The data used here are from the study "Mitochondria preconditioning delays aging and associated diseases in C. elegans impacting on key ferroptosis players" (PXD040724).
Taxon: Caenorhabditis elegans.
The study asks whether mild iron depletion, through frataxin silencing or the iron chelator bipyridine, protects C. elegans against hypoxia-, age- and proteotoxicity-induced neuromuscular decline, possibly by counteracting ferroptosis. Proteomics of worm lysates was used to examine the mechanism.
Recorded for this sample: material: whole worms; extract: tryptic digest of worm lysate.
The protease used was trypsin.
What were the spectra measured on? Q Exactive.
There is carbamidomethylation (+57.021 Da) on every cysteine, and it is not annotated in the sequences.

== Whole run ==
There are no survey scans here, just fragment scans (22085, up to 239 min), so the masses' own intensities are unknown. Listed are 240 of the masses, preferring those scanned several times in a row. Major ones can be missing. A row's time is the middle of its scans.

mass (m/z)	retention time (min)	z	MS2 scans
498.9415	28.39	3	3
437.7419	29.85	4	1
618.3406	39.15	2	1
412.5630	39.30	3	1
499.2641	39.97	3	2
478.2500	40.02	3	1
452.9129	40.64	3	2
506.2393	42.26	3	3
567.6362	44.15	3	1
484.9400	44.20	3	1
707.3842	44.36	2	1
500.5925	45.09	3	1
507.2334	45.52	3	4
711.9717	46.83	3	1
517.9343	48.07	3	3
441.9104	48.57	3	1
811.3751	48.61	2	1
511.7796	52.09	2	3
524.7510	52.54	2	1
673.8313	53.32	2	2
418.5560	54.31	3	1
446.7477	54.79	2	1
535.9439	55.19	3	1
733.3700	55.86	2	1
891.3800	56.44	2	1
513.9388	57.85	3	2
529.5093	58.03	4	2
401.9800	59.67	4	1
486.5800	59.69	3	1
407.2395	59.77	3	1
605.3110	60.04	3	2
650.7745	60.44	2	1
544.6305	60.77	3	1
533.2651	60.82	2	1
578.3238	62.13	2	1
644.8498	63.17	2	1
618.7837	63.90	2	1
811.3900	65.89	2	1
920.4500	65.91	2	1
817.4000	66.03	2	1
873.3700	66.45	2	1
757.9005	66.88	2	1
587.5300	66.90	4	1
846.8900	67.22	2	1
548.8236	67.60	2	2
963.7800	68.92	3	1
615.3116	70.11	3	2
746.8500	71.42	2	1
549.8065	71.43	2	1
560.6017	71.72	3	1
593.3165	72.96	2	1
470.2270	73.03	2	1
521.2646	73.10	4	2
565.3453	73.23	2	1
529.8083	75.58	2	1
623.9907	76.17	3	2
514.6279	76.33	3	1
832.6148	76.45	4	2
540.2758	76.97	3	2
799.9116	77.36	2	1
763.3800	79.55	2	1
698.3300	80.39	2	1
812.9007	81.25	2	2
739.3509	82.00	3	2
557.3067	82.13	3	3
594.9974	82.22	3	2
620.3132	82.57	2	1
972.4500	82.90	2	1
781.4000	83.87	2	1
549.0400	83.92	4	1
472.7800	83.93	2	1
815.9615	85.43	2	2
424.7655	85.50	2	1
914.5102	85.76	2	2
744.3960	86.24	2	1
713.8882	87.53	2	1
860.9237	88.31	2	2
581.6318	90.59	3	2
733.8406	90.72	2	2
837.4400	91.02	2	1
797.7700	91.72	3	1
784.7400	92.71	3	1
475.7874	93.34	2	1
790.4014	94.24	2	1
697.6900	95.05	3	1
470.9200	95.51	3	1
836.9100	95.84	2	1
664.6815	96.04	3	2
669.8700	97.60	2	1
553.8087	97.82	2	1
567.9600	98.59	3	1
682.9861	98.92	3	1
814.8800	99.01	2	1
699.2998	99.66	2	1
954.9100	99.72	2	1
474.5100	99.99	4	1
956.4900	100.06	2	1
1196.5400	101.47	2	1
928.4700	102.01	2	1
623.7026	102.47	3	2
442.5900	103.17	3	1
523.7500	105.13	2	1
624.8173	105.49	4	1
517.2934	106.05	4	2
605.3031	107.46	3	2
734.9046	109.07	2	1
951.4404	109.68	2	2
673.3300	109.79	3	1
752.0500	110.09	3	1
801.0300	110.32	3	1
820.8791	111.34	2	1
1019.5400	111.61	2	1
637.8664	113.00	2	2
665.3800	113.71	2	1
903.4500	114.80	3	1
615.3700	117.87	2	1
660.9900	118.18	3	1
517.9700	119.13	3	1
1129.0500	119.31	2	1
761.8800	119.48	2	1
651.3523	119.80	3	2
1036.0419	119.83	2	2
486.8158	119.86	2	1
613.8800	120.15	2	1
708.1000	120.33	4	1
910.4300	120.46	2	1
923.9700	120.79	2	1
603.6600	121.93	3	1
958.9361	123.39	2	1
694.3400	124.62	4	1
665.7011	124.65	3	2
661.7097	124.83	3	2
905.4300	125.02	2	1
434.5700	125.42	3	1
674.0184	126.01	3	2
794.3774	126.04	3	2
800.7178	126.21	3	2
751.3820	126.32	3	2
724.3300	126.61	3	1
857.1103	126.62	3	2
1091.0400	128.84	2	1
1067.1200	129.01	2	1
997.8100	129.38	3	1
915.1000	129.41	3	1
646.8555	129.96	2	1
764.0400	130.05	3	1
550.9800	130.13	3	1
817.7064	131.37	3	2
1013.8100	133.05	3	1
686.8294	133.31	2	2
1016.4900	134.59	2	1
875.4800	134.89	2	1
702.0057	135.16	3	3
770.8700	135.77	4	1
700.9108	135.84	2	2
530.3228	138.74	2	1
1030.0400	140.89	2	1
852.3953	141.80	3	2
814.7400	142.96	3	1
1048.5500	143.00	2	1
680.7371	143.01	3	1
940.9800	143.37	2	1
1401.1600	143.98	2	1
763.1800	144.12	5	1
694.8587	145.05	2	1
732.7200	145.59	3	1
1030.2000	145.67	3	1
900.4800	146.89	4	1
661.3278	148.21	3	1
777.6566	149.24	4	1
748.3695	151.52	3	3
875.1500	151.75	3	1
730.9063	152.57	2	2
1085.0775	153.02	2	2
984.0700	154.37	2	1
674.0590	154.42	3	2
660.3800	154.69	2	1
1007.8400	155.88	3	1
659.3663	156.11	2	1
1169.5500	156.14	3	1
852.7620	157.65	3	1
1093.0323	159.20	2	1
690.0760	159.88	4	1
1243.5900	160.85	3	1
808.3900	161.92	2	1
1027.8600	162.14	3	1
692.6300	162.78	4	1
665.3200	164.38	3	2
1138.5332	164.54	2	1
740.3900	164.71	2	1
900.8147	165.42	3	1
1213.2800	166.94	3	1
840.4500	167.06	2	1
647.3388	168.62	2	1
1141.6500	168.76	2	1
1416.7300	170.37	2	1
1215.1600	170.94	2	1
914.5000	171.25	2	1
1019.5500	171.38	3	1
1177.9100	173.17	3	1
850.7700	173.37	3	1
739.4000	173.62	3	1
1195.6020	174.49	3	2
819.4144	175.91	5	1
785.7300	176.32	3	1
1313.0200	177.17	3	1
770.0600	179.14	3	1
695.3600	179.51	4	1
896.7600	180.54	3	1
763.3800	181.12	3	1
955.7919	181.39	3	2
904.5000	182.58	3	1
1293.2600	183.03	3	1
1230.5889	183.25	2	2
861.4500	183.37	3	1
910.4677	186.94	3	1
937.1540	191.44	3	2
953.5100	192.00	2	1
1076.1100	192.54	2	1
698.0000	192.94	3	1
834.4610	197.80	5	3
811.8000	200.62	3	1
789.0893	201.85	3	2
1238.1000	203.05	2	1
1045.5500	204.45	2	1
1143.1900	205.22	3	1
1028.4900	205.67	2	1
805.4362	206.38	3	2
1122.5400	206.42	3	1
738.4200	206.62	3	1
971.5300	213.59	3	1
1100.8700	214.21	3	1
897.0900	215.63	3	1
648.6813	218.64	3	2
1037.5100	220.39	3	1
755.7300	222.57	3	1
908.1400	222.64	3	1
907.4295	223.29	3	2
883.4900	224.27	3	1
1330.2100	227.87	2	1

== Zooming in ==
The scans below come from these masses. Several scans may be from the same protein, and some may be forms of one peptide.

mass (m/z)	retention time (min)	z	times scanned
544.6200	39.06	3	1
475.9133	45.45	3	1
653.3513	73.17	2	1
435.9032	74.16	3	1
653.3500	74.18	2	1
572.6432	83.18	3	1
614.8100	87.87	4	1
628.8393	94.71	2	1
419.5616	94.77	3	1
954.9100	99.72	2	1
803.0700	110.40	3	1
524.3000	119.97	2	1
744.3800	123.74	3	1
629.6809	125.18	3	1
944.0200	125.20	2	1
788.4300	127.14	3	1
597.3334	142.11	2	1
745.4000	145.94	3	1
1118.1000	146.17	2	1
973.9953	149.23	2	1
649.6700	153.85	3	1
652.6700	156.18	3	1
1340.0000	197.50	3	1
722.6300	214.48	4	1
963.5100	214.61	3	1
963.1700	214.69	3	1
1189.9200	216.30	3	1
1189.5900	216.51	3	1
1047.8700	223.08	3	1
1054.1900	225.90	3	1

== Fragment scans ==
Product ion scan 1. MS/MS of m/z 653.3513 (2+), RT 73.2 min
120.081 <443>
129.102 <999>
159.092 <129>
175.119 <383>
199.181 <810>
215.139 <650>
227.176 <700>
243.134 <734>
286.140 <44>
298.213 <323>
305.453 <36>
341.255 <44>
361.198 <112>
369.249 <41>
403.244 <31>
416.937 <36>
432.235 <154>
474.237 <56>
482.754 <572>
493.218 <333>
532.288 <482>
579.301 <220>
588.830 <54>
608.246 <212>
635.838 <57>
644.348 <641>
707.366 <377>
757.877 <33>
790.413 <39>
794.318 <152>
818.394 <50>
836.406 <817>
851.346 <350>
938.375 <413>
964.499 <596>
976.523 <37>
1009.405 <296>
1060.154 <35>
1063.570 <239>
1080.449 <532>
Candidates:
1. ELVKEQFAWR: 99%
Protein: Plectin/eS10 N-terminal domain-containing protein (rps-10, O01869)
Fragment matches:
120.081: imm F
159.092: imm W
175.119: y1
215.139: a2
243.134: b2
341.255: internal LVK
361.198: y2
432.235: y3
474.237: y7-NH3^2
482.754: y7^2
532.288: y8^2
579.301: y4
588.830: y9^2
644.348: p-H2O^2
707.366: y5
818.394: y6-H2O
836.406: y6
964.499: y7
1063.570: y8
Likely co-fragmented peptide: LLAASGWDGTCR (2+, m/z 653.81): b2 227.176, b3 298.213, b4 369.249, y4 493.218, y5 608.246, y7 851.346, y8 938.375, y10 1080.449

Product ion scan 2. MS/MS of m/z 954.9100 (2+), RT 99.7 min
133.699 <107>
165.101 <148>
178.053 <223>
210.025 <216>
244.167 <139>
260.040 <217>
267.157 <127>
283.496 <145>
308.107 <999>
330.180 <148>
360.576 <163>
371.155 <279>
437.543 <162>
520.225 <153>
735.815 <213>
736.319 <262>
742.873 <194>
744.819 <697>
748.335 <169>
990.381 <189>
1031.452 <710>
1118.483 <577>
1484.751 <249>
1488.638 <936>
Candidates:
1. FCLPASDSPADLDACNR: 90%
Protein: Glycoside hydrolase family 1 protein (klo-1, Q18758)
Fragment matches:
308.107: b2
371.155: internal PASD
520.225: y4
735.815: y14-H2O^2
736.319: y14-H2O^2 13C
744.819: y14^2
748.335: y6
1031.452: y9
1118.483: y10
1488.638: y14

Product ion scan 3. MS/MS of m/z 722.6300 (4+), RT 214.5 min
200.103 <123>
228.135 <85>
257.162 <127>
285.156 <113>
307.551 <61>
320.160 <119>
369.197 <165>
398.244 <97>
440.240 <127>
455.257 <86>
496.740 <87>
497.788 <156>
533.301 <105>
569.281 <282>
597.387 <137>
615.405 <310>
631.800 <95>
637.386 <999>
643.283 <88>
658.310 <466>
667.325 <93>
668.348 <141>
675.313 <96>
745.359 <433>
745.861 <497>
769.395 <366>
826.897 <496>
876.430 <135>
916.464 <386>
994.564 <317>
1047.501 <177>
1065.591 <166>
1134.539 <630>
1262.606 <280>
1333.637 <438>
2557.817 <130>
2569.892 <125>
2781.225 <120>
Candidates:
1. GAGVGLGLVAAAGAAVYGVAQSMFTVEAGHR: 99%
Protein: Mitochondrial prohibitin complex protein 2 (phb-2, P50093)
Fragment matches:
200.103: internal AQ
228.135: internal AGV
257.162: a4
285.156: b4
320.160: internal VYG
369.197: y3
440.240: y4
455.257: b6
569.281: y5
631.800: y11^2
658.310: y12-H2O^2
667.325: y12^2
668.348: y6
745.359: y14^2
745.861: y14^2 13C
769.395: y7
826.897: y15^2
876.430: y16^2
916.464: y8
994.564: b13
1047.501: y9
1065.591: b14
1134.539: y10
1262.606: y11
1333.637: y12

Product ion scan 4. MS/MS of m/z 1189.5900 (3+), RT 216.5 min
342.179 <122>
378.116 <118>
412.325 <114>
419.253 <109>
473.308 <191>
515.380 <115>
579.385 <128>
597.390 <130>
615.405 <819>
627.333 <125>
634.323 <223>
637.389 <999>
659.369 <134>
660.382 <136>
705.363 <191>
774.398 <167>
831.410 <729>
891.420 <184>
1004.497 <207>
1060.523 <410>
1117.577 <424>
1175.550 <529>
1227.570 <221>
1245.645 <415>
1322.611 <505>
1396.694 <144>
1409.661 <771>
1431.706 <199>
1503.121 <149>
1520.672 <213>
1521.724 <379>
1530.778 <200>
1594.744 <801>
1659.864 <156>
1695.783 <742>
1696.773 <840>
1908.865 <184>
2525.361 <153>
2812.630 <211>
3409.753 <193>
Candidates:
1. YDKNLAGEILQWVQNVTGQSFDTQGDADNLVK: 99%
Protein: CPN-1 (cpn-1, G5EFB5)
Fragment matches:
473.308: y4
634.323: b5
659.369: y6
705.363: b6
774.398: y7
831.410: y8
891.420: b8
1004.497: b9
1060.523: y10
1117.577: b10
1175.550: y11
1245.645: b11
1322.611: y12
1409.661: y13
1431.706: b12
1520.672: y14-NH3
1530.778: b13
1594.744: y15
1695.783: y16
1696.773: y16 13C
1908.865: y18

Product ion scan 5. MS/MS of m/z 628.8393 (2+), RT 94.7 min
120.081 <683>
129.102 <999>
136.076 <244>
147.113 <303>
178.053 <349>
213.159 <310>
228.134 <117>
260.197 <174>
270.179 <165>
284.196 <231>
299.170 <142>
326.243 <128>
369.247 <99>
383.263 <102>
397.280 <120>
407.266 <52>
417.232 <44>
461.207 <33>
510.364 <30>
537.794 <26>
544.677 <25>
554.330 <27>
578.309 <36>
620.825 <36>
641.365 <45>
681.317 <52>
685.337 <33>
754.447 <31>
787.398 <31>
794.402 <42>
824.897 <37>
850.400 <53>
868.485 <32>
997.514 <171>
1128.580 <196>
Candidates:
1. KMENISFFLK: 99%
Protein: CPN-1 (cpn-1, G5EFB5)
Fragment matches:
120.081: imm F
129.102: y1-H2O
147.113: y1
260.197: y2
407.266: y3
554.330: y4
641.365: y5
685.337: b6-H2O
754.447: y6
850.400: b7
868.485: y7
1128.580: y9

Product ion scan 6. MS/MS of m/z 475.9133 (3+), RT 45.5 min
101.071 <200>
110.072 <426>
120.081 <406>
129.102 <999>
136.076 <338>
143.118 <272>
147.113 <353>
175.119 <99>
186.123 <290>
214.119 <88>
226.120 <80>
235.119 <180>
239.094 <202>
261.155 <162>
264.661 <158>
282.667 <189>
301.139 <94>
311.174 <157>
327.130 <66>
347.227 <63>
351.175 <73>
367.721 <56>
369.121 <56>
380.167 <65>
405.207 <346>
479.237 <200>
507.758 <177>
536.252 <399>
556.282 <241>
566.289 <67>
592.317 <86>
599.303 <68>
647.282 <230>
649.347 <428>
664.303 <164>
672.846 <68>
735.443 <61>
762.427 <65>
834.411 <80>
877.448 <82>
Candidates:
1. AGHNVIGLQMGSNK: 99%
Protein: CPN-1 (cpn-1, G5EFB5)
Fragment matches:
101.071: a2
110.072: imm H
129.102: y1-H2O
147.113: y1
186.123: internal NV-CO
214.119: internal NV
261.155: y2
351.175: internal HNV
380.167: b4
405.207: y4
479.237: b5
536.252: y5
592.317: b6
647.282: y6-NH3
649.347: b7
664.303: y6
762.427: b8
834.411: y8

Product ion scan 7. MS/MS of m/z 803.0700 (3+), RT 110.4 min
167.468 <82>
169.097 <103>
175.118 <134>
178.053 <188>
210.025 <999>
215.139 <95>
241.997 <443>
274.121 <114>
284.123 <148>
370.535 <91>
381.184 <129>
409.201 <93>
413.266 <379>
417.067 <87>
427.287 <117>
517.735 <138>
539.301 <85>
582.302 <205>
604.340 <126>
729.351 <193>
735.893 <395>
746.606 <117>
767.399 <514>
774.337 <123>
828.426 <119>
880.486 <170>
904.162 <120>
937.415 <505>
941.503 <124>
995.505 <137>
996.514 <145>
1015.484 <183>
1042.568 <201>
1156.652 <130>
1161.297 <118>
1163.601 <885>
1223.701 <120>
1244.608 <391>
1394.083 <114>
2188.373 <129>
Candidates:
1. KIENCEYPPLPADIYSTQLR: 90%
Protein: Serine/threonine-protein kinase nekl-3 (nekl-3, G5EFM9)
Fragment matches:
169.097: internal PA
175.118: y1
284.123: internal PAD
517.735: b8^2
582.302: y10^2
604.340: y5
735.893: y13^2
767.399: y6
774.337: b6
880.486: y7
937.415: b7
995.505: y8
996.514: y8 13C
1163.601: y10
1244.608: b10

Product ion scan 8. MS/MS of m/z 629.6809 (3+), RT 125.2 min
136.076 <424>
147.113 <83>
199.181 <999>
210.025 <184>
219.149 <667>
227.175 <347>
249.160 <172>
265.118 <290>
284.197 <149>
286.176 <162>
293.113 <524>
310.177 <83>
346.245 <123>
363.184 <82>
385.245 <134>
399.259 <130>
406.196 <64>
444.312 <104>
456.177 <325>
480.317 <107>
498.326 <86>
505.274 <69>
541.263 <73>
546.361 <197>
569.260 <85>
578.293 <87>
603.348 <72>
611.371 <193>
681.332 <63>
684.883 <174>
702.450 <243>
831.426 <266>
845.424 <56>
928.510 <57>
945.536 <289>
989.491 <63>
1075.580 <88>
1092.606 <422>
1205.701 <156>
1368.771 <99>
Candidates:
1. LIYEYLFNEGVTVAKK: 99%
Protein: Plectin/eS10 N-terminal domain-containing protein (rps-10, O01869)
Fragment matches:
136.076: imm Y
147.113: y1
199.181: a2
227.175: b2
265.118: internal YE-CO
293.113: internal YE
346.245: y3
406.196: internal IYE
456.177: internal YEY
546.361: y5
569.260: internal IYEY
603.348: y11^2
684.883: y12^2
702.450: y7
928.510: y9-NH3
945.536: y9
1075.580: y10-NH3
1092.606: y10

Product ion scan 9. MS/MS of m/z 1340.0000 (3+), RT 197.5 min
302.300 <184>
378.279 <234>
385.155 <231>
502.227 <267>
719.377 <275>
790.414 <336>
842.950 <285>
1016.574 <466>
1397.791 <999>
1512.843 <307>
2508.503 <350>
Candidates:
1. FAEEYVQKSELFQTVDLYEGQDPNAVLICLASLAR at M+1: 45%
2. FAEEYVQKSELFQ(+0.98)TVDLYEGQDPNAVLICLASLAR: 5%
3. FAEEYVQ(+0.98)KSELFQTVDLYEGQDPNAVLICLASLAR: 5%
Protein: CPN-1 (cpn-1, G5EFB5), if the peptide is right
Fragment matches (first sequence):
790.414: y7
1016.574: y9
1397.791: y13
1512.843: y14

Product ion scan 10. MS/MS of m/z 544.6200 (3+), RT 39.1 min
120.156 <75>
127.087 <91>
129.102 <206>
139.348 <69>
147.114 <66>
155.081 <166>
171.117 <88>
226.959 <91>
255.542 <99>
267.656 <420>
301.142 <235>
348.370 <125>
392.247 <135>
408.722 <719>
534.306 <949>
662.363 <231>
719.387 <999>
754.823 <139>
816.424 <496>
Candidates:
1. TEKVTEAGPGGAPVYR: 90%
Protein: Plectin/eS10 N-terminal domain-containing protein (rps-10, O01869)
Fragment matches:
127.087: internal GP-CO
155.081: internal GP
267.656: y4^2
408.722: y8^2
534.306: y4
662.363: y6
719.387: y7
816.424: b8

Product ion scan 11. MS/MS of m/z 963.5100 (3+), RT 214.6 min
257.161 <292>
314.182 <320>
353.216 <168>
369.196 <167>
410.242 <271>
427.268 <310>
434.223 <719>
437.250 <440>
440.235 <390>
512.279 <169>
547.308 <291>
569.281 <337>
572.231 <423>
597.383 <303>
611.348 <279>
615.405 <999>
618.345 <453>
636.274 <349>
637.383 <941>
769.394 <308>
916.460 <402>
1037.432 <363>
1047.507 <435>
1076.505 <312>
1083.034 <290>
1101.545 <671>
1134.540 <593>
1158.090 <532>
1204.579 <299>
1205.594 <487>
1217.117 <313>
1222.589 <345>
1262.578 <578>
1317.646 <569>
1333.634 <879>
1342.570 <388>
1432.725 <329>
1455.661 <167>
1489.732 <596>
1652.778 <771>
Candidates:
1. GAGVGLGLVAAAGAAVYGVAQSMFTVEAGHR at M+1: 90%
Protein: Mitochondrial prohibitin complex protein 2 (phb-2, P50093)
Fragment matches:
369.196: y3
437.250: b6-H2O
440.235: y4
512.279: b7
569.281: y5
769.394: y7
916.460: y8
1047.507: y9
1134.540: y10
1217.117: y25^2
1262.578: y11
1333.634: y12
1432.725: y13
1489.732: y14
1652.778: y15

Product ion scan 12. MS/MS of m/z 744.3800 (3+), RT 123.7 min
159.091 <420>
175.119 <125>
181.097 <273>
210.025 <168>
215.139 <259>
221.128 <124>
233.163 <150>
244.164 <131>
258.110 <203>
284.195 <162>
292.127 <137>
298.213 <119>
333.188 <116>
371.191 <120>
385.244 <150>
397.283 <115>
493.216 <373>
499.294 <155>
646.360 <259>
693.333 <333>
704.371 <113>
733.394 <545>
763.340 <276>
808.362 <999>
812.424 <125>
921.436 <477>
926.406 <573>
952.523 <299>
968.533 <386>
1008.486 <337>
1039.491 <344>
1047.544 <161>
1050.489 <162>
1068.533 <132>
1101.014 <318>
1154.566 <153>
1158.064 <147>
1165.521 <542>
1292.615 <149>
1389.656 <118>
Candidates: no peptide assigned

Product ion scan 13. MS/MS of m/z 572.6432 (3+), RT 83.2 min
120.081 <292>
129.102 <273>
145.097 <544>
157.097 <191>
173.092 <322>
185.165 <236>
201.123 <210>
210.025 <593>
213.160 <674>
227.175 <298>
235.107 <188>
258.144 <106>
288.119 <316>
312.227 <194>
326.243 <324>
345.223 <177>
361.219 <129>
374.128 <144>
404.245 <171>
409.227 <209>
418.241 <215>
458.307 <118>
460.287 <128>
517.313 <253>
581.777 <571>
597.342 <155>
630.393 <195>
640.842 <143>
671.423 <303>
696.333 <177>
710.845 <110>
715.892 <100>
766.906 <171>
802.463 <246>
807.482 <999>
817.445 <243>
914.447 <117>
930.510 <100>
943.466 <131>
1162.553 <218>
Candidates:
1. SPTGSKDLQMVNIGLR: 90%
Protein: Mitochondrial prohibitin complex protein 2 (phb-2, P50093)
Fragment matches:
157.097: a2
258.144: a3
345.223: y3
458.307: y4
671.423: y6
715.892: y13^2
802.463: y7
914.447: b9
930.510: y8
Likely co-fragmented peptide: TADFSGNDVPLHVSVR (3+, m/z 571.96): b2 173.092, b3 288.119, y3 361.219, y4 460.287, y5 597.342, y7 807.482

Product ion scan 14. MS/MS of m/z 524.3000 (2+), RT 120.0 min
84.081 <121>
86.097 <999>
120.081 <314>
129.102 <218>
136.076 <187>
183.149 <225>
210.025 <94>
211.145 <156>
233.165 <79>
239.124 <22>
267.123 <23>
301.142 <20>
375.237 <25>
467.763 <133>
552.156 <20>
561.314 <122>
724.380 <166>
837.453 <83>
Candidates:
1. LPLYWSLR: 99%
Protein: EGF-like domain-containing protein (kola-2, Q21850)
Fragment matches:
86.097: imm L/I
136.076: imm Y
183.149: a2
211.145: b2
375.237: y3
467.763: y7^2
561.314: y4
724.380: y5

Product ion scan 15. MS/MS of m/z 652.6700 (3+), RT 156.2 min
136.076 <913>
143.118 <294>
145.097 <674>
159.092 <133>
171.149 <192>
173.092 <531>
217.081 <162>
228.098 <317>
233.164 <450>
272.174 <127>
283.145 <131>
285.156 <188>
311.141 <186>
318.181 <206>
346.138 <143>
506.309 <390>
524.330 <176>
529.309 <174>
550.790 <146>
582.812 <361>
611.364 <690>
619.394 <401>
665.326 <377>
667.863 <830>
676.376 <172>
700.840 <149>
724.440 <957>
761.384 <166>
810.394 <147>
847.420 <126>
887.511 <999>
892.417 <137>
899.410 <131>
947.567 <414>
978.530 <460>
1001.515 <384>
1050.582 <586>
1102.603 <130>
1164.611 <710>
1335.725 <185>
Candidates:
1. GSTDFLGINYYLSHIVR at M+1: 90%
Protein: Glycoside hydrolase family 1 protein (klo-1, Q18758)
Fragment matches:
136.076: imm Y
217.081: internal TD
228.098: b3-H2O
285.156: internal GIN
318.181: internal FLG
524.330: y4
582.812: y9^2
611.364: y5
667.863: y11^2
724.440: y6
887.511: y7
1050.582: y8
1164.611: y9

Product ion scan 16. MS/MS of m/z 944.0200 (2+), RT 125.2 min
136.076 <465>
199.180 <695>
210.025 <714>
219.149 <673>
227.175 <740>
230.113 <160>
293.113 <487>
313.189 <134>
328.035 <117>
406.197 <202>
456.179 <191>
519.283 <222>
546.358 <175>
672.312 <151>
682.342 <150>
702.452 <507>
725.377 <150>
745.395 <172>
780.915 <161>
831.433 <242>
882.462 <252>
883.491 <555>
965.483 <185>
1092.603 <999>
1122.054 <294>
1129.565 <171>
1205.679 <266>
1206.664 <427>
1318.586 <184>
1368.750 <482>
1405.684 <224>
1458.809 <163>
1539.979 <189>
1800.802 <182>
The same neutral mass as scan 8, at another charge and at about the same time. Shared peaks include scan 8's b2, y5, y7 and y10.
Candidates:
1. LIYEYLFNEGVTVAKK: 90%
Protein: Plectin/eS10 N-terminal domain-containing protein (rps-10, O01869)
Fragment matches:
136.076: imm Y
199.180: a2
227.175: b2
293.113: internal YE
406.197: internal IYE
456.179: internal YEY
519.283: b4
546.358: y5
682.342: b5
702.452: y7
1092.603: y10
1205.679: y11
1368.750: y12

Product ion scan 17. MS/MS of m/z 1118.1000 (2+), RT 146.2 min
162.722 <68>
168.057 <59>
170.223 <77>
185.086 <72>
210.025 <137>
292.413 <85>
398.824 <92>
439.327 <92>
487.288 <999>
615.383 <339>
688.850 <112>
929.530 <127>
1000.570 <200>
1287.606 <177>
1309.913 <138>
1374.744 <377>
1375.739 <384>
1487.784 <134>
Candidates:
1. VFQDGSLLCTLANSLKPGSVK at M+1: 90%
Protein: CPN-1 (cpn-1, G5EFB5)
Fragment matches:
487.288: y5
615.383: y6
1000.570: y10
1374.744: y13
1375.739: y13 13C

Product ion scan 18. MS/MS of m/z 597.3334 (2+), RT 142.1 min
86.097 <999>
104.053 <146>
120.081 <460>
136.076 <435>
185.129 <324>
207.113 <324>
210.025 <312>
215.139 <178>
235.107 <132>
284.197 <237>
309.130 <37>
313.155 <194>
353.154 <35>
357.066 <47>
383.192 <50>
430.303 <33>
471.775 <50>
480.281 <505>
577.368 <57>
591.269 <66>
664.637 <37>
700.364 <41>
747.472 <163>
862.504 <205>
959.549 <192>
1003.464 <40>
Candidates:
1. YAPDGLFGLLK: 99%
Protein: Glycoside hydrolase family 1 protein (klo-1, Q18758)
Fragment matches:
86.097: imm L/I
120.081: imm F
136.076: imm Y
207.113: a2
235.107: b2
284.197: internal GLL
383.192: internal PDGL
430.303: y4
471.775: y9-NH3^2
480.281: y9^2
577.368: y5
747.472: y7
862.504: y8
959.549: y9

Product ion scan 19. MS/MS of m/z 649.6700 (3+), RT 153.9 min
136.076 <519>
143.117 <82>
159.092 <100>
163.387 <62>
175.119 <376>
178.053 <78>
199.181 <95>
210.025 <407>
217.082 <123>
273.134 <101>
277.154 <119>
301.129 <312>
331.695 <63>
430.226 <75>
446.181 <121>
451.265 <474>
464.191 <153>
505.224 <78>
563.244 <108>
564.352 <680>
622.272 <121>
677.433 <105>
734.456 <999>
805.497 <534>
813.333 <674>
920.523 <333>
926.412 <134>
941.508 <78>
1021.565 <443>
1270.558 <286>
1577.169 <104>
Candidates:
1. HYYWYLTDAGILYLR: 90%
Protein: Plectin/eS10 N-terminal domain-containing protein (rps-10, O01869)
Fragment matches:
136.076: imm Y
159.092: imm W
175.119: y1
217.082: internal TD
273.134: a2
277.154: internal YL
301.129: b2
446.181: b3-H2O
451.265: y3
464.191: b3
505.224: b7-H2O^2
564.352: y4
677.433: y5
734.456: y6
805.497: y7
813.333: b5
920.523: y8
926.412: b6
1021.565: y9
1270.558: b10

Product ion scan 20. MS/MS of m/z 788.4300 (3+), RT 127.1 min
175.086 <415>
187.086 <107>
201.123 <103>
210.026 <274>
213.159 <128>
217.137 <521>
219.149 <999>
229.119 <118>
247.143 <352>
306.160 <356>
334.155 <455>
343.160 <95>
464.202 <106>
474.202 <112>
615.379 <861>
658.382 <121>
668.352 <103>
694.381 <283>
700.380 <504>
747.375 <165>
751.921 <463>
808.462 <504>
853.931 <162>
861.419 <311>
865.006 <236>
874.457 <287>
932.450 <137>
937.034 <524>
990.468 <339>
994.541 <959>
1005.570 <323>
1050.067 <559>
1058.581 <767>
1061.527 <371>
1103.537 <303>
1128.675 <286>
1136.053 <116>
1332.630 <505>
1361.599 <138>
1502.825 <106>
Candidates:
1. VFQDGSLLCTLANSLKPGSVKK at M+1: 90%
Protein: CPN-1 (cpn-1, G5EFB5)
Fragment matches:
201.123: internal SL
219.149: a2
247.143: b2
615.379: y6
747.375: b7
751.921: y14^2
808.462: y15^2
865.006: y16^2
874.457: b16^2
937.034: y18^2
994.541: y19^2
1050.067: y20-NH3^2
1058.581: y20^2
1103.537: b10-H2O
1128.675: y11
1502.825: y14

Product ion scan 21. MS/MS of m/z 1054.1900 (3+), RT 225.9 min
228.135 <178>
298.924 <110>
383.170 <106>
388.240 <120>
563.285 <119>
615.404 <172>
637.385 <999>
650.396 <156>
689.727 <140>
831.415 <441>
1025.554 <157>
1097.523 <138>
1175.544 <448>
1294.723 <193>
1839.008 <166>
Candidates:
1. NLAGEILQWVQNVTGQSFDTQGDADNLVK: 60%
Protein: CPN-1 (cpn-1, G5EFB5), if the peptide is right
Fragment matches:
228.135: b2
831.415: y8
1025.554: b9
1175.544: y11

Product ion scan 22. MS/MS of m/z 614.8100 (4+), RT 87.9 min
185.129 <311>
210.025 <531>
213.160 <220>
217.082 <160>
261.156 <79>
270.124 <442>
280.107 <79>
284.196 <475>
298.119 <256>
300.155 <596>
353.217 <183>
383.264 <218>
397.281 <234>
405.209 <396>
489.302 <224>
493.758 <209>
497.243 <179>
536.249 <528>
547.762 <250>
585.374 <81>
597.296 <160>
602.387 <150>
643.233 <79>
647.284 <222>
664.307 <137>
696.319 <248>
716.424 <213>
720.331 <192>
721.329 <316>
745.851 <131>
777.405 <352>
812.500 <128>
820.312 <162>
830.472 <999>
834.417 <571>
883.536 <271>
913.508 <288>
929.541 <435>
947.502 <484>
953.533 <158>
Candidates:
1. EWTDEQLKAGHNVIGLQMGSNK at M+1: 85%
Protein: CPN-1 (cpn-1, G5EFB5)
Fragment matches:
261.156: y2
284.196: internal IGL
298.119: b2-H2O
383.264: internal VIGL
405.209: y4
536.249: y5
643.233: b5-H2O
647.284: y6-NH3
664.307: y6
696.319: b12-H2O^2
745.851: b13-H2O^2
777.405: y7
834.417: y8
947.502: y9

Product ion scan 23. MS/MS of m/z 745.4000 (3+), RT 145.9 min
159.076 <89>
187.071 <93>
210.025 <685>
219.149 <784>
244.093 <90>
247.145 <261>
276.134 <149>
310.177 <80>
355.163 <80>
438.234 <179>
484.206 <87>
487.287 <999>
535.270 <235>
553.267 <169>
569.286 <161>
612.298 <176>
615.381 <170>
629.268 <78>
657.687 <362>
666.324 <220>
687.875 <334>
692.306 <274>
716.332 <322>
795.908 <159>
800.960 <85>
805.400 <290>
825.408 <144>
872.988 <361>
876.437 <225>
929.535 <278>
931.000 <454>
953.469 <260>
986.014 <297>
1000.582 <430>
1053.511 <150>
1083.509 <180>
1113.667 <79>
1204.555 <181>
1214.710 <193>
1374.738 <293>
Candidates:
1. VFQDGSLLCTLANSLKPGSVK: 99%
Protein: CPN-1 (cpn-1, G5EFB5)
Fragment matches:
219.149: a2
244.093: internal QD
247.145: b2
276.134: internal FQ
487.287: y5
615.381: y6
687.875: y13^2
800.960: y15^2
872.988: y17^2
929.535: y9
986.014: b19-H2O^2
1000.582: y10
1113.667: y11
1214.710: y12
1374.738: y13

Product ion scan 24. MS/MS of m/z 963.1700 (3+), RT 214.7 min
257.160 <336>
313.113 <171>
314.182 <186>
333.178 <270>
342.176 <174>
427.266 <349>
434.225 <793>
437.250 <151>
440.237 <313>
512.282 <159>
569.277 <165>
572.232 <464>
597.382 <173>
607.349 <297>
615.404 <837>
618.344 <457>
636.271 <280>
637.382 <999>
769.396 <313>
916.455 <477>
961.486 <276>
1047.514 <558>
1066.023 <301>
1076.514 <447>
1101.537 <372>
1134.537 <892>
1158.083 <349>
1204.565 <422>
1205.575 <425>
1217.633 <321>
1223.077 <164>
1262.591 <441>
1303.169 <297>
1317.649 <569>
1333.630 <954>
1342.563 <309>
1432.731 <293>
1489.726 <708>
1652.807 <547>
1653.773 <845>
The same neutral mass as scan 3, at another charge and at about the same time. Recurring here: that scan's y4, y5, y7, y8, y9, y10, y11 and y12.
Candidates:
1. GAGVGLGLVAAAGAAVYGVAQSMFTVEAGHR: 90%
Protein: Mitochondrial prohibitin complex protein 2 (phb-2, P50093)
Fragment matches:
314.182: a5
342.176: b5
437.250: b6-H2O
440.237: y4
512.282: b7
569.277: y5
607.349: b8-H2O
769.396: y7
916.455: y8
1047.514: y9
1134.537: y10
1262.591: y11
1333.630: y12
1489.726: y14
1652.807: y15

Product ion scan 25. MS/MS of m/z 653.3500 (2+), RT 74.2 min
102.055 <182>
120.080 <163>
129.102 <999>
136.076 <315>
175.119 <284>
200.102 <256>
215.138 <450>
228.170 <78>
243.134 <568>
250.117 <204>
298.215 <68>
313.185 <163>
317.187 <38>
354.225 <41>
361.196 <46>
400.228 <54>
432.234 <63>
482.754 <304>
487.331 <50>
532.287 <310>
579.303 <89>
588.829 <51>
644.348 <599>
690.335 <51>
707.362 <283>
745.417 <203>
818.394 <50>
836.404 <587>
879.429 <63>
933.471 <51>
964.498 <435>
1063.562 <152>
The same precursor as scan 1. Shared peaks include that scan's y4, y5, y6, y7, y7^2, y8, y8^2 and y9^2.
Candidates:
1. ELVKEQFAWR: 99%
Protein: Plectin/eS10 N-terminal domain-containing protein (rps-10, O01869)
Fragment matches:
102.055: a1
120.080: imm F
175.119: y1
215.138: a2
228.170: internal VK
243.134: b2
361.196: y2
432.234: y3
482.754: y7^2
532.287: y8^2
579.303: y4
588.829: y9^2
644.348: p-H2O^2
690.335: y5-NH3
707.362: y5
818.394: y6-H2O
836.404: y6
964.498: y7
1063.562: y8

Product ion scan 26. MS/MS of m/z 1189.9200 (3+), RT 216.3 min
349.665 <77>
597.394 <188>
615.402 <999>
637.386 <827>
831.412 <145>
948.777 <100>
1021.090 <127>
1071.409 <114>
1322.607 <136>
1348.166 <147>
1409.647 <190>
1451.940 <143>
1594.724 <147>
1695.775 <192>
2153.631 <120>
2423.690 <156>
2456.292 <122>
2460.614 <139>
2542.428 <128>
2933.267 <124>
Candidates:
1. YDKNLAGEILQWVQNVTGQSFDTQGDADNLVK at M+1: 45%
2. YDKN(+0.98)LAGEILQWVQNVTGQSFDTQGDADNLVK: 5%
Protein: CPN-1 (cpn-1, G5EFB5), if the peptide is right
Fragment matches (first sequence):
831.412: y8
1322.607: y12
1409.647: y13
1594.724: y15
1695.775: y16

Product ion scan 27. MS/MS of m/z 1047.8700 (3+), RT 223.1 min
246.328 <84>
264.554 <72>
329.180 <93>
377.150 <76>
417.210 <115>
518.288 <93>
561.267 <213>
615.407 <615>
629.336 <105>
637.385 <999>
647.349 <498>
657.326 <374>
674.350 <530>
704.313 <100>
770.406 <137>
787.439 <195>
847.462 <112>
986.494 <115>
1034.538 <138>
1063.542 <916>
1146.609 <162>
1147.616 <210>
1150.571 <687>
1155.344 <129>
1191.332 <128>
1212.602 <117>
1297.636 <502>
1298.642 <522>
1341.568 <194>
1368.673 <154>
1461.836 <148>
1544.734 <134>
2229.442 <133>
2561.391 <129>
Candidates:
1. ALDFNIILDDVSLTELAFSPQYSAAVEAK at M+1: 90%
Protein: Mitochondrial prohibitin complex protein 2 (phb-2, P50093)
Fragment matches:
329.180: y3-H2O
561.267: b5
657.326: b6-NH3
674.350: b6
770.406: b7-NH3
787.439: b7
1063.542: y10
1150.571: y11
1212.602: b11-NH3
1297.636: y12
1298.642: y12 13C
1368.673: y13

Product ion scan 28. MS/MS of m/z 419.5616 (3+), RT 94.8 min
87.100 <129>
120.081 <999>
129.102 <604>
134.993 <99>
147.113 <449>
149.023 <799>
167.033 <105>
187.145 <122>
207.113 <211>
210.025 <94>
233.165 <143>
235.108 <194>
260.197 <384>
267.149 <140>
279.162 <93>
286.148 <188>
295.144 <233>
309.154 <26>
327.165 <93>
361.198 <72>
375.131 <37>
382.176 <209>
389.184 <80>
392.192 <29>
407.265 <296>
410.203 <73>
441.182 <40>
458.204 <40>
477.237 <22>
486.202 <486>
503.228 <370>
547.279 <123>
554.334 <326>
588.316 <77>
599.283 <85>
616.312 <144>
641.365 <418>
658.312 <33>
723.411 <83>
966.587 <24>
The same neutral mass as scan 5, in a different charge state and at about the same time. Recurring here: that scan's y1, y2, y3, y4 and y5.
Candidates:
1. KMENISFFLK: 99%
Protein: CPN-1 (cpn-1, G5EFB5)
Fragment matches:
120.081: imm F
129.102: y1-H2O
147.113: y1
207.113: internal SF-CO
235.108: internal SF
260.197: y2
267.149: internal FF-CO
295.144: internal FF
375.131: internal MEN
382.176: internal SFF
389.184: b3
407.265: y3
486.202: b4-NH3
503.228: b4
554.334: y4
588.316: a5
599.283: b5-NH3
616.312: b5
641.365: y5

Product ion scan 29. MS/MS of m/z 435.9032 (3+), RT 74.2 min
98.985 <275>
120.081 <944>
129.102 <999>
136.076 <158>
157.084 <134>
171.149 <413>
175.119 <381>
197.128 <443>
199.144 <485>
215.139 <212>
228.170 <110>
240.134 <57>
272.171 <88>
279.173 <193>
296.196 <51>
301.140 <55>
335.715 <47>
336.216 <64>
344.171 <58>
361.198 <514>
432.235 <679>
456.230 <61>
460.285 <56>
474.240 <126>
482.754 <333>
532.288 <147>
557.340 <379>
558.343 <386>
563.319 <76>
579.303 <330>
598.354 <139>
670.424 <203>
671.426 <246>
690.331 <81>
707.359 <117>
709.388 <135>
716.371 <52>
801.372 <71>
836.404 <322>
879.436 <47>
The same neutral mass as scan 1, at another charge. Recurring here: that scan's y1, y2, y3, y4, y5, y6, y7^2 and y8^2.
Candidates:
1. ELVKEQFAWR: 99%
Protein: Plectin/eS10 N-terminal domain-containing protein (rps-10, O01869)
Fragment matches:
120.081: imm F
175.119: y1
215.139: a2
228.170: internal VK
344.171: y2-NH3
361.198: y2
432.235: y3
474.240: y7-NH3^2
482.754: y7^2
532.288: y8^2
579.303: y4
690.331: y5-NH3
707.359: y5
709.388: b6-H2O
836.404: y6

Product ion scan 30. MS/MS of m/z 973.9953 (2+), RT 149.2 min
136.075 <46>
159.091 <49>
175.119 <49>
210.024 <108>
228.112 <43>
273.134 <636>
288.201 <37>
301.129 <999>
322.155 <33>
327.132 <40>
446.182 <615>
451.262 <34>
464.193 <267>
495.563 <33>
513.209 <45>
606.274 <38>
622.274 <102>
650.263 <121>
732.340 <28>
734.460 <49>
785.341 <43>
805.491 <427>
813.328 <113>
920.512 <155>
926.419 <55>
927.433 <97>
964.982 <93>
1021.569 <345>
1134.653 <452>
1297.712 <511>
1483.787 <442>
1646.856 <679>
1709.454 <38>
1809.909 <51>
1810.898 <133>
Same neutral mass as scan 19, at another charge, but 5 min earlier. Shared peaks include that scan's b5, b6, y1, y3, y6, y7, y8 and y9.
Candidates:
1. HYYWYLTDAGILYLR: 99%
Protein: Plectin/eS10 N-terminal domain-containing protein (rps-10, O01869)
Fragment matches:
136.075: imm Y
159.091: imm W
175.119: y1
273.134: a2
288.201: y2
301.129: b2
327.132: internal YY
446.182: b3-H2O
451.262: y3
464.193: b3
513.209: internal YYW
622.274: a4
650.263: b4
734.460: y6
785.341: a5
805.491: y7
813.328: b5
920.512: y8
926.419: b6
964.982: p-H2O^2
1021.569: y9
1134.653: y10
1297.712: y11
1483.787: y12
1646.856: y13
1809.909: y14

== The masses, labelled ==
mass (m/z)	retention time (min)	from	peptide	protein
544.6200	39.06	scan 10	TEKVTEAGPGGAPVYR	rps-10
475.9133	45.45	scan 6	AGHNVIGLQMGSNK	cpn-1
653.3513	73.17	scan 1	ELVKEQFAWR	rps-10
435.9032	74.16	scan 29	ELVKEQFAWR	rps-10
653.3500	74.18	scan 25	ELVKEQFAWR	rps-10
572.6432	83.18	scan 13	SPTGSKDLQMVNIGLR	phb-2
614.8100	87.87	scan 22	EWTDEQLKAGHNVIGLQMGSNK at M+1	cpn-1
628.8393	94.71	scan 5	KMENISFFLK	cpn-1
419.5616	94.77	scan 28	KMENISFFLK	cpn-1
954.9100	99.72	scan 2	FCLPASDSPADLDACNR	klo-1
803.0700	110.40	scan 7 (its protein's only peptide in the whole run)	KIENCEYPPLPADIYSTQLR	nekl-3 (rests on one peptide)
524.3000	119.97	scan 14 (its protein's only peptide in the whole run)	LPLYWSLR	kola-2 (rests on one peptide)
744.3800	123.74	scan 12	unlabelled	-
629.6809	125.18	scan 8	LIYEYLFNEGVTVAKK	rps-10
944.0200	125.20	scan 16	LIYEYLFNEGVTVAKK	rps-10
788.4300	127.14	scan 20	VFQDGSLLCTLANSLKPGSVKK at M+1	cpn-1
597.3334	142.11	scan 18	YAPDGLFGLLK	klo-1
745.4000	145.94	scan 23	VFQDGSLLCTLANSLKPGSVK	cpn-1
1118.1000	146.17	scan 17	VFQDGSLLCTLANSLKPGSVK at M+1	cpn-1
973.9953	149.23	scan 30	HYYWYLTDAGILYLR	rps-10
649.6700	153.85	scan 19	HYYWYLTDAGILYLR	rps-10
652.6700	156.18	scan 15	GSTDFLGINYYLSHIVR at M+1	klo-1
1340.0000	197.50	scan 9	FAEEYVQKSELFQTVDLYEGQDPNAVLICLASLAR at M+1 (only a guess)	cpn-1, if the peptide is right
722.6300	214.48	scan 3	GAGVGLGLVAAAGAAVYGVAQSMFTVEAGHR	phb-2
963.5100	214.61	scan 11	GAGVGLGLVAAAGAAVYGVAQSMFTVEAGHR at M+1	phb-2
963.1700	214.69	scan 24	GAGVGLGLVAAAGAAVYGVAQSMFTVEAGHR	phb-2
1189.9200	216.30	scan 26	YDKNLAGEILQWVQNVTGQSFDTQGDADNLVK at M+1 (only a guess)	cpn-1, if the peptide is right
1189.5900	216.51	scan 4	YDKNLAGEILQWVQNVTGQSFDTQGDADNLVK	cpn-1
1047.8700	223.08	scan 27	ALDFNIILDDVSLTELAFSPQYSAAVEAK at M+1	phb-2
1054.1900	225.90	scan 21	NLAGEILQWVQNVTGQSFDTQGDADNLVK (uncertain)	cpn-1, if the peptide is right

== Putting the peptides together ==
- Scans 1, 8, 10, 16, 19, 25, 29 and 30: 4 peptides of Plectin/eS10 N-terminal domain-containing protein (rps-10, O01869). These scans cover residues 10-25, 54-78 and 123-138 of its 149 residues.
- Scans 2, 15 and 18: 3 peptides of Glycoside hydrolase family 1 protein (klo-1, Q18758). These scans cover residues 239-255, 299-315 and 351-361 of its 479 residues.
- Scans 3, 11, 13, 24 and 27: 3 peptides of Mitochondrial prohibitin complex protein 2 (phb-2, P50093). These scans cover residues 18-48, 91-106 and 171-199 of its 294 residues.
- Scans 4, 5, 6, 17, 20, 22, 23 and 28: 6 peptides of CPN-1 (cpn-1, G5EFB5). These scans cover residues 27-80, 90-99 and 156-177 of its 192 residues. Scans 9, 21 and 26 may belong here too.